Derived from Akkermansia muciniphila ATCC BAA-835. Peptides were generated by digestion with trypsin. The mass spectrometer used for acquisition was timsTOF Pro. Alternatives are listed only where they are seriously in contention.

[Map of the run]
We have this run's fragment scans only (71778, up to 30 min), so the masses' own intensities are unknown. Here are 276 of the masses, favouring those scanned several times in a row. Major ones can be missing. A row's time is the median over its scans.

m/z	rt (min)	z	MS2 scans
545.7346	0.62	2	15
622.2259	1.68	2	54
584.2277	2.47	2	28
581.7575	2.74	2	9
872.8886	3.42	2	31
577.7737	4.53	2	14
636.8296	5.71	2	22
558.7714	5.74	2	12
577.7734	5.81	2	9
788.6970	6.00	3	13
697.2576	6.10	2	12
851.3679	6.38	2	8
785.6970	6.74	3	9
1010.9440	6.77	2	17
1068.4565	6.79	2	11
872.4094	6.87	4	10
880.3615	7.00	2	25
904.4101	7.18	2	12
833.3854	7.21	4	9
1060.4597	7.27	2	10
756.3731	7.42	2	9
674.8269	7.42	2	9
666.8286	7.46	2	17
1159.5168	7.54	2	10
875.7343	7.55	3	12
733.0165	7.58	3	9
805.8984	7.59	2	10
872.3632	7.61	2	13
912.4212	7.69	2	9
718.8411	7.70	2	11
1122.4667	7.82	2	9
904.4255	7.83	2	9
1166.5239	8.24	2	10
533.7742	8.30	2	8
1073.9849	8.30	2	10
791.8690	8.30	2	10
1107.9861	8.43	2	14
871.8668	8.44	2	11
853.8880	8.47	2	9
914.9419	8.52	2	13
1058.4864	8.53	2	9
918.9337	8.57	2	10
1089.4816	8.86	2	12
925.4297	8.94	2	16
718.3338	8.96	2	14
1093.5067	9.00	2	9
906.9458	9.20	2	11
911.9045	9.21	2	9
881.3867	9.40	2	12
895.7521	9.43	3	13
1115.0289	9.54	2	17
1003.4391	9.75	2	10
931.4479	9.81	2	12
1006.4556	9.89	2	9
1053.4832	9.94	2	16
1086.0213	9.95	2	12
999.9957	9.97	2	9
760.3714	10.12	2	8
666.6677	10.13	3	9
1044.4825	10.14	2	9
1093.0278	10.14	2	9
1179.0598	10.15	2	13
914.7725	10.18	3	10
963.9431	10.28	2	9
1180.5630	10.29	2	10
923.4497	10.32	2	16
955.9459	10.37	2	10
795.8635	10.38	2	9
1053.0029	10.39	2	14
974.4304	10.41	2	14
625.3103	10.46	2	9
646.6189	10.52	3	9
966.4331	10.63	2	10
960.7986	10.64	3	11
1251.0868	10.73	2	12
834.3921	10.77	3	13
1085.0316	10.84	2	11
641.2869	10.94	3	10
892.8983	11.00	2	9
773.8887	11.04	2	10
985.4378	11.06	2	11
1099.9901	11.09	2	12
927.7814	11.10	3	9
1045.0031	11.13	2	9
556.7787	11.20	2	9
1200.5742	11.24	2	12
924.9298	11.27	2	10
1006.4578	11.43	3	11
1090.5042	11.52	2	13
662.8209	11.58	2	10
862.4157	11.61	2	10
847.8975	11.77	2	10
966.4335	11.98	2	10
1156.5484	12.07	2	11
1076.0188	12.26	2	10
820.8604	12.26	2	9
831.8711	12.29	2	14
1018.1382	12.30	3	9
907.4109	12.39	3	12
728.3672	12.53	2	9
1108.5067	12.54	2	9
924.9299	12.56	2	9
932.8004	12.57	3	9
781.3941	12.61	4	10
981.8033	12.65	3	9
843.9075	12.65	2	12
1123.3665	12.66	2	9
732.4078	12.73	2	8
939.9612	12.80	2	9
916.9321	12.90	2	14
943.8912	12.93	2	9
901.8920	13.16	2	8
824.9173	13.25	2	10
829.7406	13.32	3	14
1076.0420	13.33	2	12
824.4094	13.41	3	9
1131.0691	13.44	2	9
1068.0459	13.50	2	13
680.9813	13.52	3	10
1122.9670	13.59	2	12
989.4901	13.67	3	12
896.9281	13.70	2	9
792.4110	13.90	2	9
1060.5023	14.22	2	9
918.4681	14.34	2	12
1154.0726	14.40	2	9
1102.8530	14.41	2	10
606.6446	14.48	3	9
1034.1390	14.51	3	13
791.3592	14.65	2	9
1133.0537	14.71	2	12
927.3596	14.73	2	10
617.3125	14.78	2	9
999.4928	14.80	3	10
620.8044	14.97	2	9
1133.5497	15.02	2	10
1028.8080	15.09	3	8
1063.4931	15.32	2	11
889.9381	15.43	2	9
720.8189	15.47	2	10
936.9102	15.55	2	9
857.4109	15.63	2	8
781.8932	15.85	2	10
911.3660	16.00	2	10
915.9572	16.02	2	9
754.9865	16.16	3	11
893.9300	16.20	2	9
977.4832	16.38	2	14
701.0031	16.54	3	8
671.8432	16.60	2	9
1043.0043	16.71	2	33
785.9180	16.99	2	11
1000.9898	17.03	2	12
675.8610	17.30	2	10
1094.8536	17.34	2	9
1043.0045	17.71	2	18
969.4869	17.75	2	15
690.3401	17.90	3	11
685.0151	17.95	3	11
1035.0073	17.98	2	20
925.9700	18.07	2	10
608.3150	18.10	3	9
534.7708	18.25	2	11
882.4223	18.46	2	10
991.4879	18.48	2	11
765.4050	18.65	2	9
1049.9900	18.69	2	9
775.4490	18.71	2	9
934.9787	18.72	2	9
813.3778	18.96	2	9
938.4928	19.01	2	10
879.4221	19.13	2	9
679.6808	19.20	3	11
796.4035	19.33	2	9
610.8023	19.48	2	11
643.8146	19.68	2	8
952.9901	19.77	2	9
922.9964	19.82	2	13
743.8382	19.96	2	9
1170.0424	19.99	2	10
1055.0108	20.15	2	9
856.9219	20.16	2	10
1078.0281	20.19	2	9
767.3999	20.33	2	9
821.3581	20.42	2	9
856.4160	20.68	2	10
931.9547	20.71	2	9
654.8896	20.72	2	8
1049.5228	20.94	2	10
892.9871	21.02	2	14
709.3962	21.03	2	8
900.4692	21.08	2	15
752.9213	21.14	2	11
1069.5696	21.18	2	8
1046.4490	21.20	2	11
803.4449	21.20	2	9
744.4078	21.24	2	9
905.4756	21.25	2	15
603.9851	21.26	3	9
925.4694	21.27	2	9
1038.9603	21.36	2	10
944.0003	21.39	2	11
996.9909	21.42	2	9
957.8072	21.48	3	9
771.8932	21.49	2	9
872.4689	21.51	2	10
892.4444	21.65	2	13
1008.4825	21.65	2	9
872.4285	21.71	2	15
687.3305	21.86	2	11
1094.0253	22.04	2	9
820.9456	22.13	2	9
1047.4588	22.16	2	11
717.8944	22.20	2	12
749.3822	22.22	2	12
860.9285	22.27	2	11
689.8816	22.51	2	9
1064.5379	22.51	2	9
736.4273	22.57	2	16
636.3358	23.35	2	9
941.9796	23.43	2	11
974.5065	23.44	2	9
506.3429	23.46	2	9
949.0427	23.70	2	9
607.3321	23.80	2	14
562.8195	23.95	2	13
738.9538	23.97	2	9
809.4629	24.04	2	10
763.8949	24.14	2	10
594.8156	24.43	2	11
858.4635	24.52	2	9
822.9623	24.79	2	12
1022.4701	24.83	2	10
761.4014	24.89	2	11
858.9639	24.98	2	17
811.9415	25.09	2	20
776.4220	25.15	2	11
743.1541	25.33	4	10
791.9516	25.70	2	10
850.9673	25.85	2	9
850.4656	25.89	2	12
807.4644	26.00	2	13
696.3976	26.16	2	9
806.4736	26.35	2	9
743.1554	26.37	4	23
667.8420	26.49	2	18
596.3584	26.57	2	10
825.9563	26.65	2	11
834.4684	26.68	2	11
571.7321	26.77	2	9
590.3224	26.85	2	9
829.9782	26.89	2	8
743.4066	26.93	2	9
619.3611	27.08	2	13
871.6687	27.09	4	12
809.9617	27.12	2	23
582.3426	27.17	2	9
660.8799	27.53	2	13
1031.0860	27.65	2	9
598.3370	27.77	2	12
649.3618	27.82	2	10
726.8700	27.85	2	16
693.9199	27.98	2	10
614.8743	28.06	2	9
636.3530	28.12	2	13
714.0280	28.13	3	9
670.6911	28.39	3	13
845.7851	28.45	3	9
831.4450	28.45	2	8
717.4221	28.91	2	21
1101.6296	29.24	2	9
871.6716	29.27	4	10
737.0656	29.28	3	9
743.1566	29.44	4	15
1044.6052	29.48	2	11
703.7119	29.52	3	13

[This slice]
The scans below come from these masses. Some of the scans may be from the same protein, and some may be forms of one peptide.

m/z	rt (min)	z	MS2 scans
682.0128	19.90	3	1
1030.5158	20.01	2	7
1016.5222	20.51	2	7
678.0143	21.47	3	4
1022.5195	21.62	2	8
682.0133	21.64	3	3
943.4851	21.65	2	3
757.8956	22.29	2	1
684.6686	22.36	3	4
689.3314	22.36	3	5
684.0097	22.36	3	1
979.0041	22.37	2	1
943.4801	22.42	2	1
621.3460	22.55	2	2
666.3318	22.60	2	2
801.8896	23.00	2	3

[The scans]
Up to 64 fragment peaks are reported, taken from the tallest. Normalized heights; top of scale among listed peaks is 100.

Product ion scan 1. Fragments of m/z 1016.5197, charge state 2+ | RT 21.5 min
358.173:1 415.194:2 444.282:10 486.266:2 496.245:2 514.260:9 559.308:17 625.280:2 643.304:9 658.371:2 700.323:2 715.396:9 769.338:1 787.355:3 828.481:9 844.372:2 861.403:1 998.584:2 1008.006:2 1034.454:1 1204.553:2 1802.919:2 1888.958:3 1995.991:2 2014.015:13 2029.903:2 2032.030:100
Peak identities: y4 at 444.282, y5 +D at 559.308, y6 +V at 658.371, y7 +G at 715.396, y8 +L at 828.481, y10 +GI at 998.584, y18 at 1802.919, b4 at 358.173, b5 +G at 415.194, b6 +V at 514.260, b7 +E at 643.304, b8 +G at 700.323, b9 +S at 787.355, b10 +G at 844.372, b11 +W(+3.99) at 1034.454, b13 +GI at 1204.553, b6-H2O at 496.245, b9-H2O at 769.338, a6 at 486.266, precursor-NH3^2 at 1008.006, precursor at 2032.030
ID: AASQGVEGSGW(+3.99)GILGVDPISK
Probability correct: 90%
From: Superoxide dismutase (Amuc_1592, B2ULM5)

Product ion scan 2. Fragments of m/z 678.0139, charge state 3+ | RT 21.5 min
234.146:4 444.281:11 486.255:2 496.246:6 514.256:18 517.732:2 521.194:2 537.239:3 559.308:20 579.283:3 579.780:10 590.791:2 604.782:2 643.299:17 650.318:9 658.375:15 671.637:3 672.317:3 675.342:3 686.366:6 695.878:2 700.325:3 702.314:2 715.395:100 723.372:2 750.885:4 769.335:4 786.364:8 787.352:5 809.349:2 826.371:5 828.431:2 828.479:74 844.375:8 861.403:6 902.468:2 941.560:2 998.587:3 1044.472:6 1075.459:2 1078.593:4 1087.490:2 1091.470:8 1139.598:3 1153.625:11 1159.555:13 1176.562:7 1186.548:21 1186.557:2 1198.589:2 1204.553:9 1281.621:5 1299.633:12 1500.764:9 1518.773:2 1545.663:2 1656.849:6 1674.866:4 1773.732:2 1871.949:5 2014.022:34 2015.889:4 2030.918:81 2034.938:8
Same neutral mass as scan 1, at another charge and at about the same time. The peaks in common include scan 1's b10, b13, y4, y5, y6, y7, y8 and y10.
Peak identities: y2 +SK at 234.146, y4 +PI at 444.281, y5 +D at 559.308, y6 +V at 658.375, y7 +G at 715.395, y8 +L at 828.479, y9 +I at 941.560, y10 +G at 998.587, y15 at 1518.773, y17 +GV at 1674.866, b6 at 514.256, b7 +E at 643.299, b8 +G at 700.325, b9 +S at 787.352, b10 +G at 844.375, b12 +W(+3.99)G at 1091.470, b13 +I at 1204.553, y14-H2O^2 at 686.366, y15-H2O at 1500.764, y15-H2O^2 at 750.885, y17-H2O at 1656.849, y19-H2O at 1871.949, b6-H2O at 496.246, b9-H2O at 769.335, b10-H2O at 826.371, b13-H2O at 1186.548, b14-H2O at 1299.633, a13 at 1176.562
ID: AASQGVEGSGW(+3.99)GILGVDPISK
Probability correct: 90%
From: Superoxide dismutase (Amuc_1592, B2ULM5)

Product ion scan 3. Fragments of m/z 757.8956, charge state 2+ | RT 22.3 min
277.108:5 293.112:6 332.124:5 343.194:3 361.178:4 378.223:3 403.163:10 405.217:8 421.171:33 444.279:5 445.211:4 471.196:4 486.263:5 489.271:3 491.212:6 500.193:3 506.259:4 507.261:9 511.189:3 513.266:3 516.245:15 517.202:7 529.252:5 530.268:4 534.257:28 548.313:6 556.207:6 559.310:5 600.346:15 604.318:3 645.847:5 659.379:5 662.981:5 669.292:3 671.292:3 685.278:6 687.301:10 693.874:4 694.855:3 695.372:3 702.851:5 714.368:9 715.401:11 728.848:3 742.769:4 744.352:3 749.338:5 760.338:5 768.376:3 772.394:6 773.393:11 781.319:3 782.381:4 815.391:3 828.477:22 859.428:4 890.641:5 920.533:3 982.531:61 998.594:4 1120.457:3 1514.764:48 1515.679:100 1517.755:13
Against scan 2, the neutral mass is about 517.24 Da lighter. The peaks in common include scan 2's y4, y5, y7, y8 and y10. Shifted by that mass: that scan's b13 to 687.301 (b7 here).
Peak identities: y4 at 444.279, y5 +D at 559.310, y7 +GV at 715.401, y8 +L at 828.477, y10 +GI at 998.594, b5 at 517.202, b7 +GI at 687.301, b6-H2O at 556.207, b7-H2O at 669.292, b8-H2O at 782.381
ID: EGSGWGILGVDPISK
Probability correct: 75%
From: Superoxide dismutase (Amuc_1592, B2ULM5), if the peptide is right

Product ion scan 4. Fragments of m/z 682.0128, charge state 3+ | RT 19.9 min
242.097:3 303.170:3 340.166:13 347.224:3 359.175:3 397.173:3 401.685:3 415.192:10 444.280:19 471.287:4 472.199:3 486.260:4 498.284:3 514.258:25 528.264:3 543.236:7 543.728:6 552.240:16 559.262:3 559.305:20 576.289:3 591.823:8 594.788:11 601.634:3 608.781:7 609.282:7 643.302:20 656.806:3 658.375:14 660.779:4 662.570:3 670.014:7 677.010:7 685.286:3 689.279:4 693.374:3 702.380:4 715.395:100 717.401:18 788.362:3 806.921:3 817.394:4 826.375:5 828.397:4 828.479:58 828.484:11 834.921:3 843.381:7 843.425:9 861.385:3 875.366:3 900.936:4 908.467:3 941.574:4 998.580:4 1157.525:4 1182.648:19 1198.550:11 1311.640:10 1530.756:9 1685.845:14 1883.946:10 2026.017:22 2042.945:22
Against scan 1, the neutral mass is about 11.99 Da heavier. Recurring here: scan 1's b6, b7, y4, y5, y6, y7, y8 and y10.
Peak identities: y3 +ISK at 347.224, y4 +P at 444.280, y5 +D at 559.305, y6 +V at 658.375, y7 +G at 715.395, y8 +L at 828.484, y9 +I at 941.574, y9^2 at 471.287, y10 +G at 998.580, y15 at 1530.756, b5 at 415.192, b6 +V at 514.258, b7 +E at 643.302, y11-H2O at 1182.648, y11-H2O^2 at 591.823, y16-NH3^2 at 806.921, y17-H2O^2 at 834.921, y19-H2O at 1883.946, b4-H2O at 340.166, b10-H2O at 826.375, b13-H2O at 1198.550, b14-H2O at 1311.640
ID: AASQGVEGSGW(+15.99)GILGVDPISK
Probability correct: 75%
From: Superoxide dismutase (Amuc_1592, B2ULM5), if the peptide is right

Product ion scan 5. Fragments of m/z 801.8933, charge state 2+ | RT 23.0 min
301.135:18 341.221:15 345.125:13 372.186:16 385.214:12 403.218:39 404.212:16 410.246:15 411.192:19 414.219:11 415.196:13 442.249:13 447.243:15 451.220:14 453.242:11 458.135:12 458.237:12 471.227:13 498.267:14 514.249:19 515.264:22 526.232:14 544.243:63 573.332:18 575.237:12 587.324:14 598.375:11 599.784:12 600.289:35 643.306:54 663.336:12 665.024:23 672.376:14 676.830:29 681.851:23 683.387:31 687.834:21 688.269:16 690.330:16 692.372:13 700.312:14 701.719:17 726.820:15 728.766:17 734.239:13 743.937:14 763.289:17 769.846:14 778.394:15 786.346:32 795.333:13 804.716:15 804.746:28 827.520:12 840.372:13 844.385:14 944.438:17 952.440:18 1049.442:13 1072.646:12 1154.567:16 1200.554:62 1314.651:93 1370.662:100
Relative to scan 2, this peptide measures about 429.25 Da lighter. The peaks in common include that scan's b7, b8 and b10.
Peak identities: y4 at 403.218, y6 +GI at 573.332, b5 at 415.196, b7 +VE at 643.306, b8 +G at 700.312, b10 +SG at 844.385, b13 +WGI at 1200.554, b15 +LG at 1370.662, y4-H2O at 385.214, int. GILG at 341.221, int. SQGV at 372.186
ID: AASQGVEGSGWGILGVD
Probability correct: 60%
From: Superoxide dismutase (Amuc_1592, B2ULM5), if the peptide is right

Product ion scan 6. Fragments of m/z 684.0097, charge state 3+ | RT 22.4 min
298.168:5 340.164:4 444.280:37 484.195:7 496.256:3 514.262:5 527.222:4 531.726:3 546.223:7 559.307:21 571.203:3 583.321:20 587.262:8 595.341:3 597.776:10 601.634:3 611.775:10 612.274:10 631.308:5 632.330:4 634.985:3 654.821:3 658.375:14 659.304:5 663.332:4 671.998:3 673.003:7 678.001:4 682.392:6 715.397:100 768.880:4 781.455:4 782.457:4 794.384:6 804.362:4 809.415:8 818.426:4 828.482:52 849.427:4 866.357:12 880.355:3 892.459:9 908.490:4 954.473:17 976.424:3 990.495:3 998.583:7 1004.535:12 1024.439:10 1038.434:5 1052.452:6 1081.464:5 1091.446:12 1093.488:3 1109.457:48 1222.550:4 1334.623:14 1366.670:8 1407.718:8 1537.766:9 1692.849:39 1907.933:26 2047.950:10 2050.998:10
Peak identities: -
ID: unknown

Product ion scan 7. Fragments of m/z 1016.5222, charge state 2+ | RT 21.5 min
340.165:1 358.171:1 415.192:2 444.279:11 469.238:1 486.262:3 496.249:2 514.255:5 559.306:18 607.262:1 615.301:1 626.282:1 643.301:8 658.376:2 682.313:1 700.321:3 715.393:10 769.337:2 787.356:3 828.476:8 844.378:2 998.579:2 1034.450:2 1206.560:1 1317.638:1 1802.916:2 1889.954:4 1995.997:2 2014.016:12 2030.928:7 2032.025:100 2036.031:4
Same precursor as scan 1 and at about the same time. Shared peaks include scan 1's b11, y4, y5, y6, y7, y8, y10 and y18.
Peak identities: y4 at 444.279, y5 +D at 559.306, y6 +V at 658.376, y7 +G at 715.393, y8 +L at 828.476, y10 +GI at 998.579, y18 at 1802.916, y19 +S at 1889.954, b4 at 358.171, b5 +G at 415.192, b6 +V at 514.255, b7 +E at 643.301, b8 +G at 700.321, b9 +S at 787.356, b10 +G at 844.378, b11 +W(+3.99) at 1034.450, b14 +GIL at 1317.638, b6-H2O at 496.249, b7-NH3 at 626.282, b8-H2O at 682.313, b9-H2O at 769.337, a6 at 486.262, precursor at 2032.025
ID: AASQGVEGSGW(+3.99)GILGVDPISK
Probability correct: 90%
From: Superoxide dismutase (Amuc_1592, B2ULM5)

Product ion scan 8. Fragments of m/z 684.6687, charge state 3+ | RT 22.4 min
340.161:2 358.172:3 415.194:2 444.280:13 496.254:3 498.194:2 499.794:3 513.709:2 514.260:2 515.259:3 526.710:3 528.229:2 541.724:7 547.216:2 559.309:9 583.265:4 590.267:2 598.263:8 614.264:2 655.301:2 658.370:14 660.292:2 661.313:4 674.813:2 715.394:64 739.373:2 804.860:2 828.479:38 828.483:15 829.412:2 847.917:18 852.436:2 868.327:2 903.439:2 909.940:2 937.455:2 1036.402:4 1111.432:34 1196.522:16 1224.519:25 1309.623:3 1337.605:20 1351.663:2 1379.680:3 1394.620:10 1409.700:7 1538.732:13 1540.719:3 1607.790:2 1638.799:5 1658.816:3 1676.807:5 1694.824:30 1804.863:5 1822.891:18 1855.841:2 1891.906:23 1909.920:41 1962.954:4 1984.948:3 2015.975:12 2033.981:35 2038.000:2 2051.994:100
Compared with scan 7, the neutral mass is about 19.95 Da heavier. The peaks in common include that scan's b4, b5, b6, y4, y5, y6, y7 and y8. Shifted by that mass: that scan's b14 to 1337.605, y18 to 1822.891, y19 to 1909.920.
Peak identities: y4 at 444.280, y5 +D at 559.309, y6 +V at 658.370, y7 +G at 715.394, y8 +L at 828.483, y10^2 +GI at 499.794, y15 at 1538.732, y17 +GV at 1694.824, y17^2 at 847.917, y18 +Q at 1822.891, y19 +S at 1909.920, b4 at 358.172, b5 +G at 415.194, b6 +V at 514.260, b10 at 868.327, b12 +WG at 1111.432, b13 +I at 1224.519, b14 +L at 1337.605, b15 +G at 1394.620, y17-H2O at 1676.807, y18-H2O at 1804.863, y18-NH3^2 at 903.439, y19-H2O at 1891.906, y20-H2O at 1962.954, b4-H2O at 340.161, b6-H2O at 496.254, b11-H2O at 1036.402, a13 at 1196.522, precursor at 2051.994
ID: AASQGVEGSGWGILGVDPISK with an aluminium ion in place of three protons (+23.958 Da); the site is not settled
Probability correct: 90%
From: Superoxide dismutase (Amuc_1592, B2ULM5)

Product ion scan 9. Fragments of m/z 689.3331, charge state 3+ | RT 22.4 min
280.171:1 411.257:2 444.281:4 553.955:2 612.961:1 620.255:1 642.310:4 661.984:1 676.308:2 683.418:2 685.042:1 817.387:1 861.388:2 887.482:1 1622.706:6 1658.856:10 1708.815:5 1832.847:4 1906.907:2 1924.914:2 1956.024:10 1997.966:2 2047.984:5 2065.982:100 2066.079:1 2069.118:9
Peak identities: -
ID: not identified

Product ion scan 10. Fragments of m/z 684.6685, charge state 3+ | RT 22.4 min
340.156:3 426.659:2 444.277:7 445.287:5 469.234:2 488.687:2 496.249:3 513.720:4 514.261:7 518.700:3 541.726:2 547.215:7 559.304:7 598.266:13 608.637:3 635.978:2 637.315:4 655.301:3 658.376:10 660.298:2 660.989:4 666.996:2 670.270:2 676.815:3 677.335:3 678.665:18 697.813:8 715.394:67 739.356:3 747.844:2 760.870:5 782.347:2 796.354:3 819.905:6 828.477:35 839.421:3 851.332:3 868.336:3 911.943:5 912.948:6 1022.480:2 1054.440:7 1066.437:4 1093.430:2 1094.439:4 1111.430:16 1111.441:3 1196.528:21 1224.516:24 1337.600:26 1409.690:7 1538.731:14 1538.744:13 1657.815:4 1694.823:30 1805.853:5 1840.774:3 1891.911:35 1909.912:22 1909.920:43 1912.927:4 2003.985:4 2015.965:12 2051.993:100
The same precursor as scan 8 and at about the same time. Shared peaks include that scan's y4, y5, y6, y7, y8, y15, y17 and y19.
Peak identities: y4 at 444.277, y5 +D at 559.304, y6 +V at 658.376, y7 +G at 715.394, y8 +L at 828.477, y15 at 1538.744, y17 +GV at 1694.823, y18^2 +Q at 911.943, y19 +S at 1909.920, y20^3 +A at 660.989, b6 at 514.261, b10 at 868.336, b12 +WG at 1111.441, b13 +I at 1224.516, b14 +L at 1337.600, y15-H2O^2 at 760.870, y18-NH3 at 1805.853, y19-H2O at 1891.911, b4-H2O at 340.156, b6-H2O at 496.249, b12-H2O at 1093.430, a13 at 1196.528, precursor-H2O^3 at 678.665, precursor at 2051.993
ID: AASQGVEGSGWGILGVDPISK, carrying an aluminium ion in place of three protons (+23.958 Da) at an undetermined site
Probability correct: 90%
From: Superoxide dismutase (Amuc_1592, B2ULM5)

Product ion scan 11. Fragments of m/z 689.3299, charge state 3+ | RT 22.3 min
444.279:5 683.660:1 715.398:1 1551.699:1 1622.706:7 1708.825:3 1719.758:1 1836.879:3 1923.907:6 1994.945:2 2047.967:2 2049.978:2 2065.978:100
Peak identities: y4 at 444.279, y7 +GVD at 715.398, y17 at 1708.825, y18 +Q at 1836.879, y19 +S at 1923.907, y20 +A at 1994.945, b17 at 1622.706, b18 +P at 1719.758, precursor-NH3^3 at 683.660, precursor at 2065.978
ID: AASQGVEGSGWGILGVDPISK plus a calcium ion in place of two protons (+37.947 Da), site not determined
Probability correct: 40%
From: Superoxide dismutase (Amuc_1592, B2ULM5), if the peptide is right

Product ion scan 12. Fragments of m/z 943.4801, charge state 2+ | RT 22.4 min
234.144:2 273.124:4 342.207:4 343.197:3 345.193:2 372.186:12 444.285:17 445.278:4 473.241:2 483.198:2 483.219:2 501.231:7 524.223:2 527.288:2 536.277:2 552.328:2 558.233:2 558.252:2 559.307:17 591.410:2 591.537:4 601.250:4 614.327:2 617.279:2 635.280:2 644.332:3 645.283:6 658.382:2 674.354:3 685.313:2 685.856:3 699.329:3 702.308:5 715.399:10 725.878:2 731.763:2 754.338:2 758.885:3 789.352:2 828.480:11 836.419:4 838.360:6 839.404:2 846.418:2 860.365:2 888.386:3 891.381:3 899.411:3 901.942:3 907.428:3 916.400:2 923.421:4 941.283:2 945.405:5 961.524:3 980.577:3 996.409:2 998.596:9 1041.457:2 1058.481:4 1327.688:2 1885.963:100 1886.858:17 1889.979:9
Compared with scan 2, the neutral mass is about 146.07 Da lighter. Recurring here: that scan's y2, y4, y5, y6, y7, y8 and y10. Moved by the same mass: that scan's b12 to 945.405 (b10 here), b13 to 1058.481 (b11 here).
Peak identities: y2 +SK at 234.144, y4 +PI at 444.285, y5 +D at 559.307, y6 +V at 658.382, y7 +G at 715.399, y8 +L at 828.480, y10 +GI at 998.596, b3 +SQG at 273.124, b4 +V at 372.186, b5 +E at 501.231, b6 +G at 558.252, b7 +S at 645.283, b8 +G at 702.308, b9 +W at 888.386, b10 +G at 945.405, b11 +I at 1058.481, b14 +LGV at 1327.688, y10-H2O at 980.577, b5-H2O at 483.219, b11-NH3 at 1041.457, precursor at 1885.963
ID: SQGVEGSGWGILGVDPISK
Probability correct: 99%
From: Superoxide dismutase (Amuc_1592, B2ULM5)

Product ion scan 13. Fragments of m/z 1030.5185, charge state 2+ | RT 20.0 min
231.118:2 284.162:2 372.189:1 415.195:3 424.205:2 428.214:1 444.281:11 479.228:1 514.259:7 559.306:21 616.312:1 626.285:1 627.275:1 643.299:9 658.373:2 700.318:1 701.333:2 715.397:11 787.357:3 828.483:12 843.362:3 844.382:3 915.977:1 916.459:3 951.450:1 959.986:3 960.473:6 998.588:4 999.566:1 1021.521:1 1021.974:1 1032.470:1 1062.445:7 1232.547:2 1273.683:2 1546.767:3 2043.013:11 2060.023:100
Relative to scan 8, the neutral mass is about 8.04 Da heavier. The peaks in common include scan 8's b5, b6, y4, y5, y6, y7 and y8. Shifted by that mass: that scan's b13 to 1232.547, y15 to 1546.767.
Peak identities: y4 at 444.281, y5 +D at 559.306, y6 +V at 658.373, y7 +G at 715.397, y8 +L at 828.483, y10 +GI at 998.588, y12 +GW(+31.99) at 1273.683, y15 +EGS at 1546.767, y18^2 +QGV at 915.977, b5 at 415.195, b6 +V at 514.259, b7 +E at 643.299, b8 +G at 700.318, b9 +S at 787.357, b10 +G at 844.382, b11 +W(+31.99) at 1062.445, b13 +GI at 1232.547, b7-NH3 at 626.285, precursor-H2O^2 at 1021.521, precursor at 2060.023, int. SQGV at 372.189
ID: AASQGVEGSGW(+31.99)GILGVDPISK
Probability correct: 90%
From: Superoxide dismutase (Amuc_1592, B2ULM5)

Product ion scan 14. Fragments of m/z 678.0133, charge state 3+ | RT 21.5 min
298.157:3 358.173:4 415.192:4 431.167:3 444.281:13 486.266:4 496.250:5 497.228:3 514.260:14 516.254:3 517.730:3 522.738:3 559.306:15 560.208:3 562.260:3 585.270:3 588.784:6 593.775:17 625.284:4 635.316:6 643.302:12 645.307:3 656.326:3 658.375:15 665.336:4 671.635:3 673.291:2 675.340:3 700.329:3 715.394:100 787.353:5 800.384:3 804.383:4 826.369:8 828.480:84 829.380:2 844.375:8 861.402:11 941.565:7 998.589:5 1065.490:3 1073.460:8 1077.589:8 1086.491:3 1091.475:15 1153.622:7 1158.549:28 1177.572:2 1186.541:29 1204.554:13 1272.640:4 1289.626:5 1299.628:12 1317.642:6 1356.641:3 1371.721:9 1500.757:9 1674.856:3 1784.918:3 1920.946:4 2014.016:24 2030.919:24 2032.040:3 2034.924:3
The same precursor as scan 2 and at about the same time. The peaks in common include that scan's y4, y5, y6, y7, y8, y9, y10 and y17.
Peak identities: y4 at 444.281, y5 +D at 559.306, y6 +V at 658.375, y7 +G at 715.394, y8 +L at 828.480, y9 +I at 941.565, y10 +G at 998.589, y17 at 1674.856, b4 at 358.173, b5 +G at 415.192, b6 +V at 514.260, b7 +E at 643.302, b8 +G at 700.329, b9 +S at 787.353, b10 +G at 844.375, b12 +W(+3.99)G at 1091.475, b13 +I at 1204.554, b14 +L at 1317.642, y14-H2O at 1371.721, y15-H2O at 1500.757, y18-H2O at 1784.918, b6-H2O at 496.250, b6-NH3 at 497.228, b7-H2O at 625.284, b10-H2O at 826.369, b12-H2O at 1073.460, b13-H2O at 1186.541, b14-H2O at 1299.628, b15-H2O at 1356.641, a6 at 486.266, precursor at 2032.040
ID: AASQGVEGSGW(+3.99)GILGVDPISK
Probability correct: 90%
From: Superoxide dismutase (Amuc_1592, B2ULM5)

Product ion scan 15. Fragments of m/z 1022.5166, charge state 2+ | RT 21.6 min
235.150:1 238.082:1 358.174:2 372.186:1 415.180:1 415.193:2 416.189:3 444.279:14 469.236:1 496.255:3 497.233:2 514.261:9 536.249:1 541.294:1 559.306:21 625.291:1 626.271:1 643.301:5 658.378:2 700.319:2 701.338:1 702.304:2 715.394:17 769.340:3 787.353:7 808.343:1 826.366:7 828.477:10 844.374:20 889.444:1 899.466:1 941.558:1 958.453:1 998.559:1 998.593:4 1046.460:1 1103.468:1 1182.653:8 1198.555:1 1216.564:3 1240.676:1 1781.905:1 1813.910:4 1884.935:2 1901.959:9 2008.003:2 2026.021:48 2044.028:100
Against scan 10, the neutral mass is about 7.97 Da lighter. Recurring here: that scan's b6, y4, y5, y6, y7 and y8. Shifted by that mass: scan 10's b12 to 1103.468, b13 to 1216.564, y19 to 1901.959.
Peak identities: y4 at 444.279, y5 +D at 559.306, y6 +V at 658.378, y7 +G at 715.394, y8 +L at 828.477, y9 +I at 941.558, y10 +G at 998.593, y19 at 1901.959, b4 at 358.174, b5 +G at 415.193, b6 +V at 514.261, b7 +E at 643.301, b8 +G at 700.319, b9 +S at 787.353, b10 +G at 844.374, b11 +W(+15.99) at 1046.460, b12 +G at 1103.468, b13 +I at 1216.564, y5-H2O at 541.294, y11-H2O at 1182.653, y18-NH3^2 at 899.466, y19-NH3 at 1884.935, b6-H2O at 496.255, b6-NH3 at 497.233, b7-H2O at 625.291, b7-NH3 at 626.271, b9-H2O at 769.340, b10-H2O at 826.366, b13-H2O at 1198.555, precursor at 2044.028, int. SQGV at 372.186
ID: AASQGVEGSGW(+15.99)GILGVDPISK
Probability correct: 90%
From: Superoxide dismutase (Amuc_1592, B2ULM5)

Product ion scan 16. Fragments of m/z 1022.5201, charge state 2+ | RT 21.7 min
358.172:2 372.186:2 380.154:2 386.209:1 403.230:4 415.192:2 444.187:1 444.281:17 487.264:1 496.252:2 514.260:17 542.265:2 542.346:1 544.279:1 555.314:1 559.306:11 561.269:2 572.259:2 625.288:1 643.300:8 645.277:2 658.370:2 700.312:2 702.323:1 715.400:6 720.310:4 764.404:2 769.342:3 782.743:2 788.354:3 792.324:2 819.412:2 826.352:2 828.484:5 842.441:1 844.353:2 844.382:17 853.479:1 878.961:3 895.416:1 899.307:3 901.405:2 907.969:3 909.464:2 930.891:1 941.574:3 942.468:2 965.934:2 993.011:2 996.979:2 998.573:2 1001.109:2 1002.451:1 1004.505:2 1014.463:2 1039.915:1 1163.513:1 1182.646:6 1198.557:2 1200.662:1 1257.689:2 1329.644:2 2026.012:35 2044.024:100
The same precursor as scan 15 and at about the same time. Recurring here: scan 15's b10, y4, y5, y6, y7, y8, y9 and y10.
Peak identities: y4 at 444.281, y5 +D at 559.306, y6 +V at 658.370, y7 +G at 715.400, y8 +L at 828.484, y9 +I at 941.574, y10 +G at 998.573, y11 +W(+15.99) at 1200.662, y12 +G at 1257.689, y18^2 at 907.969, b4 at 358.172, b5 +G at 415.192, b6 +V at 514.260, b7 +E at 643.300, b8 +G at 700.312, b10 +SG at 844.382, b14 at 1329.644, y11-H2O at 1182.646, y19-H2O^2 at 942.468, b6-H2O at 496.252, b7-H2O at 625.288, b9-H2O at 769.342, b13-H2O at 1198.557, precursor at 2044.024, int. SQGV at 372.186
ID: AASQGVEGSGW(+15.99)GILGVDPISK
Probability correct: 90%
From: Superoxide dismutase (Amuc_1592, B2ULM5)

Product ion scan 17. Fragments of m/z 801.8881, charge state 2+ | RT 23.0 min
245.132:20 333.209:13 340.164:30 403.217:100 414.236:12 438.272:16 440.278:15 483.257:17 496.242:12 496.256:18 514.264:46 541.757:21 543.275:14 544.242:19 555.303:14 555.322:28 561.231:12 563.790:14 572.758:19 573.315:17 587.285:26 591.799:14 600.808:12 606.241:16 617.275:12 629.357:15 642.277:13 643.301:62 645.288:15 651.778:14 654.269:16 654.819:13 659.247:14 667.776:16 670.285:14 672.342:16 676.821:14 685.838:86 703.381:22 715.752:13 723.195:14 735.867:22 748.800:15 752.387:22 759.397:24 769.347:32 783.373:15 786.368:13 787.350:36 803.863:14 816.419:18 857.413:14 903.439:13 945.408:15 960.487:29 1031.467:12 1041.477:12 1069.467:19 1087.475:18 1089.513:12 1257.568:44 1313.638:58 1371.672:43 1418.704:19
Against scan 14, the neutral mass is about 429.26 Da lighter. Shared peaks include scan 14's b6, b7 and b9.
Peak identities: y4 at 403.217, y6 +GI at 573.315, y7 +W at 759.397, y8 +G at 816.419, y11 +EGS at 1089.513, b6 at 514.264, b7 +E at 643.301, b9 +GS at 787.350, b12 +GWG at 1087.475, b14 +IL at 1313.638, b6-H2O at 496.242, b9-H2O at 769.347, b12-H2O at 1069.467
ID: AASQGVEGSGWGILGVD
Probability correct: 99%
From: Superoxide dismutase (Amuc_1592, B2ULM5)

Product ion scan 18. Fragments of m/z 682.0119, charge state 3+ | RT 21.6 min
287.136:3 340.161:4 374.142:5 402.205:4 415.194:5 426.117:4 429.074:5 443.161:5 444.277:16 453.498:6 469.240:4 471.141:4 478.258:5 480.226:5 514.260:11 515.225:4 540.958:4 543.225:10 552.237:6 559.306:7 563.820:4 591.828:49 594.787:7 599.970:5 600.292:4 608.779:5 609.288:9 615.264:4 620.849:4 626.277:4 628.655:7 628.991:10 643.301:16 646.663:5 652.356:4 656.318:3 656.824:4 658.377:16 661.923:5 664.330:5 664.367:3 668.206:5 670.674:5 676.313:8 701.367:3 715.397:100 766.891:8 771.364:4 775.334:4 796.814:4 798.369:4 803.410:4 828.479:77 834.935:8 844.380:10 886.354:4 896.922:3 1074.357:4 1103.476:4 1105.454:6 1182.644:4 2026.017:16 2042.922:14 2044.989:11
The same neutral mass as scan 15, at another charge and at about the same time. The peaks in common include that scan's b7, b10, b12, y4, y5, y6, y7 and y8.
Peak identities: y4 at 444.277, y5 +D at 559.306, y6 +V at 658.377, y7 +G at 715.397, y8 +L at 828.479, y14^2 at 701.367, b5 at 415.194, b6 +V at 514.260, b7 +E at 643.301, b10 +GSG at 844.380, b12 +W(+15.99)G at 1103.476, y11-H2O at 1182.644, y11-H2O^2 at 591.828, y17-H2O^2 at 834.935, b4-H2O at 340.161, b7-NH3 at 626.277, int. ASQ at 287.136
ID: AASQGVEGSGW(+15.99)GILGVDPISK
Probability correct: 75%
From: Superoxide dismutase (Amuc_1592, B2ULM5), if the peptide is right

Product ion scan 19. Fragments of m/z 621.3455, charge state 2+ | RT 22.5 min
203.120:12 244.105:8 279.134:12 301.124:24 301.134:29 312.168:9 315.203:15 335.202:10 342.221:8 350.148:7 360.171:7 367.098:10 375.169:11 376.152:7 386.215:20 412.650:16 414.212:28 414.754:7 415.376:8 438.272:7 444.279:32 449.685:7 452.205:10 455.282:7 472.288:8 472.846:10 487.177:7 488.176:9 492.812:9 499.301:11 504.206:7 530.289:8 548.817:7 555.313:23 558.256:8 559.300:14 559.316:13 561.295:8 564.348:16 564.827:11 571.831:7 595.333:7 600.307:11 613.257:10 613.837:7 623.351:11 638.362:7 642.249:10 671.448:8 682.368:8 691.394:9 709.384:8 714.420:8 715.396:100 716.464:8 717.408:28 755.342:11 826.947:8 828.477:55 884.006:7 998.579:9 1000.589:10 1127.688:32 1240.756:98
Compared with scan 12, the neutral mass is about 644.27 Da lighter. Recurring here: that scan's y4, y5, y7, y8 and y10. Shifted by that mass: that scan's b10 to 301.134 (b3 here), b11 to 414.212 (b4 here).
Peak identities: y4 at 444.279, y5 +D at 559.316, y7 +GV at 715.396, y8 +L at 828.477, y10 +GI at 998.579, b2 +GW at 244.105, b3 +G at 301.134, b4 +I at 414.212, a4 at 386.215
ID: GWGILGVDPISK
Probability correct: 99%
From: Superoxide dismutase (Amuc_1592, B2ULM5)

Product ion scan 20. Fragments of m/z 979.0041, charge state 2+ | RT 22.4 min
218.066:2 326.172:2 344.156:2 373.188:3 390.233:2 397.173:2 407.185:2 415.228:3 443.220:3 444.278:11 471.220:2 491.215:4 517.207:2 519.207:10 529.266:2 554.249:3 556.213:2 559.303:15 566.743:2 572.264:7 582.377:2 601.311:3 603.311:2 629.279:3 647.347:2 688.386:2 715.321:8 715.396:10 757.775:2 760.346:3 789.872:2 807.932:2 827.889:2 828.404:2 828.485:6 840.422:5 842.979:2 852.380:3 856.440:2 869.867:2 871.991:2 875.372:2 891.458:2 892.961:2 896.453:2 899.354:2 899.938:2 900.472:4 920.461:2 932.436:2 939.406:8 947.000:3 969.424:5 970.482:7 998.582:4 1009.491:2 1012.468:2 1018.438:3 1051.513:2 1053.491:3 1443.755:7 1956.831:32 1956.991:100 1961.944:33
Relative to scan 12, this peptide measures about 71.05 Da heavier. Recurring here: that scan's y4, y5, y7, y8 and y10.
Peak identities: y4 at 444.278, y5 +D at 559.303, y7 +GV at 715.396, y8 +L at 828.485, y10 +GI at 998.582, b4 at 344.156, b5 +V at 443.220, b6 +E at 572.264, b7 +G at 629.279, y18-NH3^2 at 891.458, b6-H2O at 554.249, a5 at 415.228, precursor-NH3^2 at 970.482, precursor at 1956.991
ID: ASQGVEGSGWGILGVDPISK
Probability correct: 90%
From: Superoxide dismutase (Amuc_1592, B2ULM5)

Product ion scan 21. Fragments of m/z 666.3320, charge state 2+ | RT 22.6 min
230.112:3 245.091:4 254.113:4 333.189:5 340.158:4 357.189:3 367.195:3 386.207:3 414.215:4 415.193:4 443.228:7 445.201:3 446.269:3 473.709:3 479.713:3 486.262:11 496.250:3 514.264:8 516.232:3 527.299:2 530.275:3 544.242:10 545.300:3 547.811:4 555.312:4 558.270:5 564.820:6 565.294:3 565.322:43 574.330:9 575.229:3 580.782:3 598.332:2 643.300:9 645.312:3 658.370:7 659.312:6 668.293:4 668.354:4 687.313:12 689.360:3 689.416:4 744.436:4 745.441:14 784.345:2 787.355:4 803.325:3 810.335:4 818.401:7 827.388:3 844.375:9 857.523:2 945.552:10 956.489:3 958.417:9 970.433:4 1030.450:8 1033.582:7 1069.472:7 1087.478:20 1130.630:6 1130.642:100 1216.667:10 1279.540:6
Compared with scan 17, this peptide measures about 271.11 Da lighter. The peaks in common include scan 17's b6, b7, b9 and b12. Moved by the same mass: scan 17's y8 to 545.300 (y5 here), y11 to 818.401 (y8 here).
Peak identities: y5 at 545.300, y7 +GS at 689.360, y8 +E at 818.401, b3 +AAS at 230.112, b5 +QG at 415.193, b6 +V at 514.264, b7 +E at 643.300, b9 +GS at 787.355, b10 +G at 844.375, b11 +W at 1030.450, b12 +G at 1087.478, y10-H2O at 956.489, b4-H2O at 340.158, b6-H2O at 496.250, b12-H2O at 1069.472, a6 at 486.262
ID: AASQGVEGSGWGIL
Probability correct: 99%
From: Superoxide dismutase (Amuc_1592, B2ULM5)

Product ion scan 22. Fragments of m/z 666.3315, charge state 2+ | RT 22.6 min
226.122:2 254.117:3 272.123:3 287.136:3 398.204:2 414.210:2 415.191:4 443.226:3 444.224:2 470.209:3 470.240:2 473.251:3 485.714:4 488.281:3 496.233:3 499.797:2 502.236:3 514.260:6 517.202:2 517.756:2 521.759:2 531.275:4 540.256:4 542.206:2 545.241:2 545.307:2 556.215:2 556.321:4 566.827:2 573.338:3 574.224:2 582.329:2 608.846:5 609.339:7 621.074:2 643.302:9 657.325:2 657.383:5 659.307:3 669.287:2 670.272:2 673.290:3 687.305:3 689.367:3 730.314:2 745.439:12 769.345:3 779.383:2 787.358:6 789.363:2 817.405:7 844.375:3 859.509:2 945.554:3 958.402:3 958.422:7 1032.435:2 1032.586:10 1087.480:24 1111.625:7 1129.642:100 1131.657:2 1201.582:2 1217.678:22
Same precursor as scan 21 and at about the same time. Shared peaks include that scan's b5, b6, b7, b9, b10, b12, y5 and y7.
Peak identities: y4 at 488.281, y5 +G at 545.307, y7 +GS at 689.367, b5 at 415.191, b6 +V at 514.260, b7 +E at 643.302, b9 +GS at 787.358, b10 +G at 844.375, b12 +WG at 1087.480, b9-H2O at 769.345, precursor-H2O^2 at 657.325
ID: AASQGVEGSGWGIL
Probability correct: 90%
From: Superoxide dismutase (Amuc_1592, B2ULM5)

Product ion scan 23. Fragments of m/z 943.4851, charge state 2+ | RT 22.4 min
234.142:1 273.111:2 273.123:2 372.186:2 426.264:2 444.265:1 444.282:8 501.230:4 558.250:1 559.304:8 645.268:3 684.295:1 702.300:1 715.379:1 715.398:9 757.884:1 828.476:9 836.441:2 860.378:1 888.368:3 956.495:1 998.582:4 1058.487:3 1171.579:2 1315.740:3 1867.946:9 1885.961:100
The same precursor as scan 12 and at about the same time. Shared peaks include scan 12's b9, b11, y2, y4, y5, y7, y8 and y10.
Peak identities: y2 +SK at 234.142, y4 +PI at 444.282, y5 +D at 559.304, y7 +GV at 715.398, y8 +L at 828.476, y10 +GI at 998.582, y15^2 at 757.884, b3 +SQG at 273.123, b4 +V at 372.186, b5 +E at 501.230, b6 +G at 558.250, b8 +SG at 702.300, b9 +W at 888.368, b11 +GI at 1058.487, b12 +L at 1171.579, y4-H2O at 426.264, b8-H2O at 684.295, precursor at 1885.961
ID: SQGVEGSGWGILGVDPISK
Probability correct: 99%
From: Superoxide dismutase (Amuc_1592, B2ULM5)

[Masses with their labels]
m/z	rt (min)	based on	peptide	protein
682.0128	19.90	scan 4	AASQGVEGSGW(+15.99)GILGVDPISK (uncertain)	Superoxide dismutase (B2ULM5), if the peptide is right
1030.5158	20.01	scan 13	AASQGVEGSGW(+31.99)GILGVDPISK	Superoxide dismutase (B2ULM5)
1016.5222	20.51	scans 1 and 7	AASQGVEGSGW(+3.99)GILGVDPISK	Superoxide dismutase (B2ULM5)
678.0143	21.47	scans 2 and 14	AASQGVEGSGW(+3.99)GILGVDPISK	Superoxide dismutase (B2ULM5)
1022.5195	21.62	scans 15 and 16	AASQGVEGSGW(+15.99)GILGVDPISK	Superoxide dismutase (B2ULM5)
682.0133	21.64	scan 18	AASQGVEGSGW(+15.99)GILGVDPISK (uncertain)	Superoxide dismutase (B2ULM5), if the peptide is right
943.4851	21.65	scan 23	SQGVEGSGWGILGVDPISK	Superoxide dismutase (B2ULM5)
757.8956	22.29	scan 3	EGSGWGILGVDPISK (uncertain)	Superoxide dismutase (B2ULM5), if the peptide is right
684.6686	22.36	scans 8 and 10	AASQGVEGSGWGILGVDPISK and an aluminium ion in place of three protons (+23.958 Da), position not fixed by the fragments	Superoxide dismutase (B2ULM5)
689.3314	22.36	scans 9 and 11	AASQGVEGSGWGILGVDPISK and a calcium ion in place of two protons (+37.947 Da), position not fixed by the fragments (only a guess)	Superoxide dismutase (B2ULM5), if the peptide is right
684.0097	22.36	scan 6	unassigned	-
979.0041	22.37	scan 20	ASQGVEGSGWGILGVDPISK	Superoxide dismutase (B2ULM5)
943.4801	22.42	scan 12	SQGVEGSGWGILGVDPISK	Superoxide dismutase (B2ULM5)
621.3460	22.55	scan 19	GWGILGVDPISK	Superoxide dismutase (B2ULM5)
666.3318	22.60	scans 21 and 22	AASQGVEGSGWGIL	Superoxide dismutase (B2ULM5)
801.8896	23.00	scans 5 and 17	AASQGVEGSGWGILGVD	Superoxide dismutase (B2ULM5)

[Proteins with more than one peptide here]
- Scans 1, 2, 7, 8, 10, 12, 13, 14, 15, 16, 17, 19, 20, 21, 22 and 23: 6 peptides of Superoxide dismutase (Amuc_1592, B2ULM5). These scans cover residues 129-149 of its 214 residues. Scans 3, 4, 5, 11 and 18 may belong here too.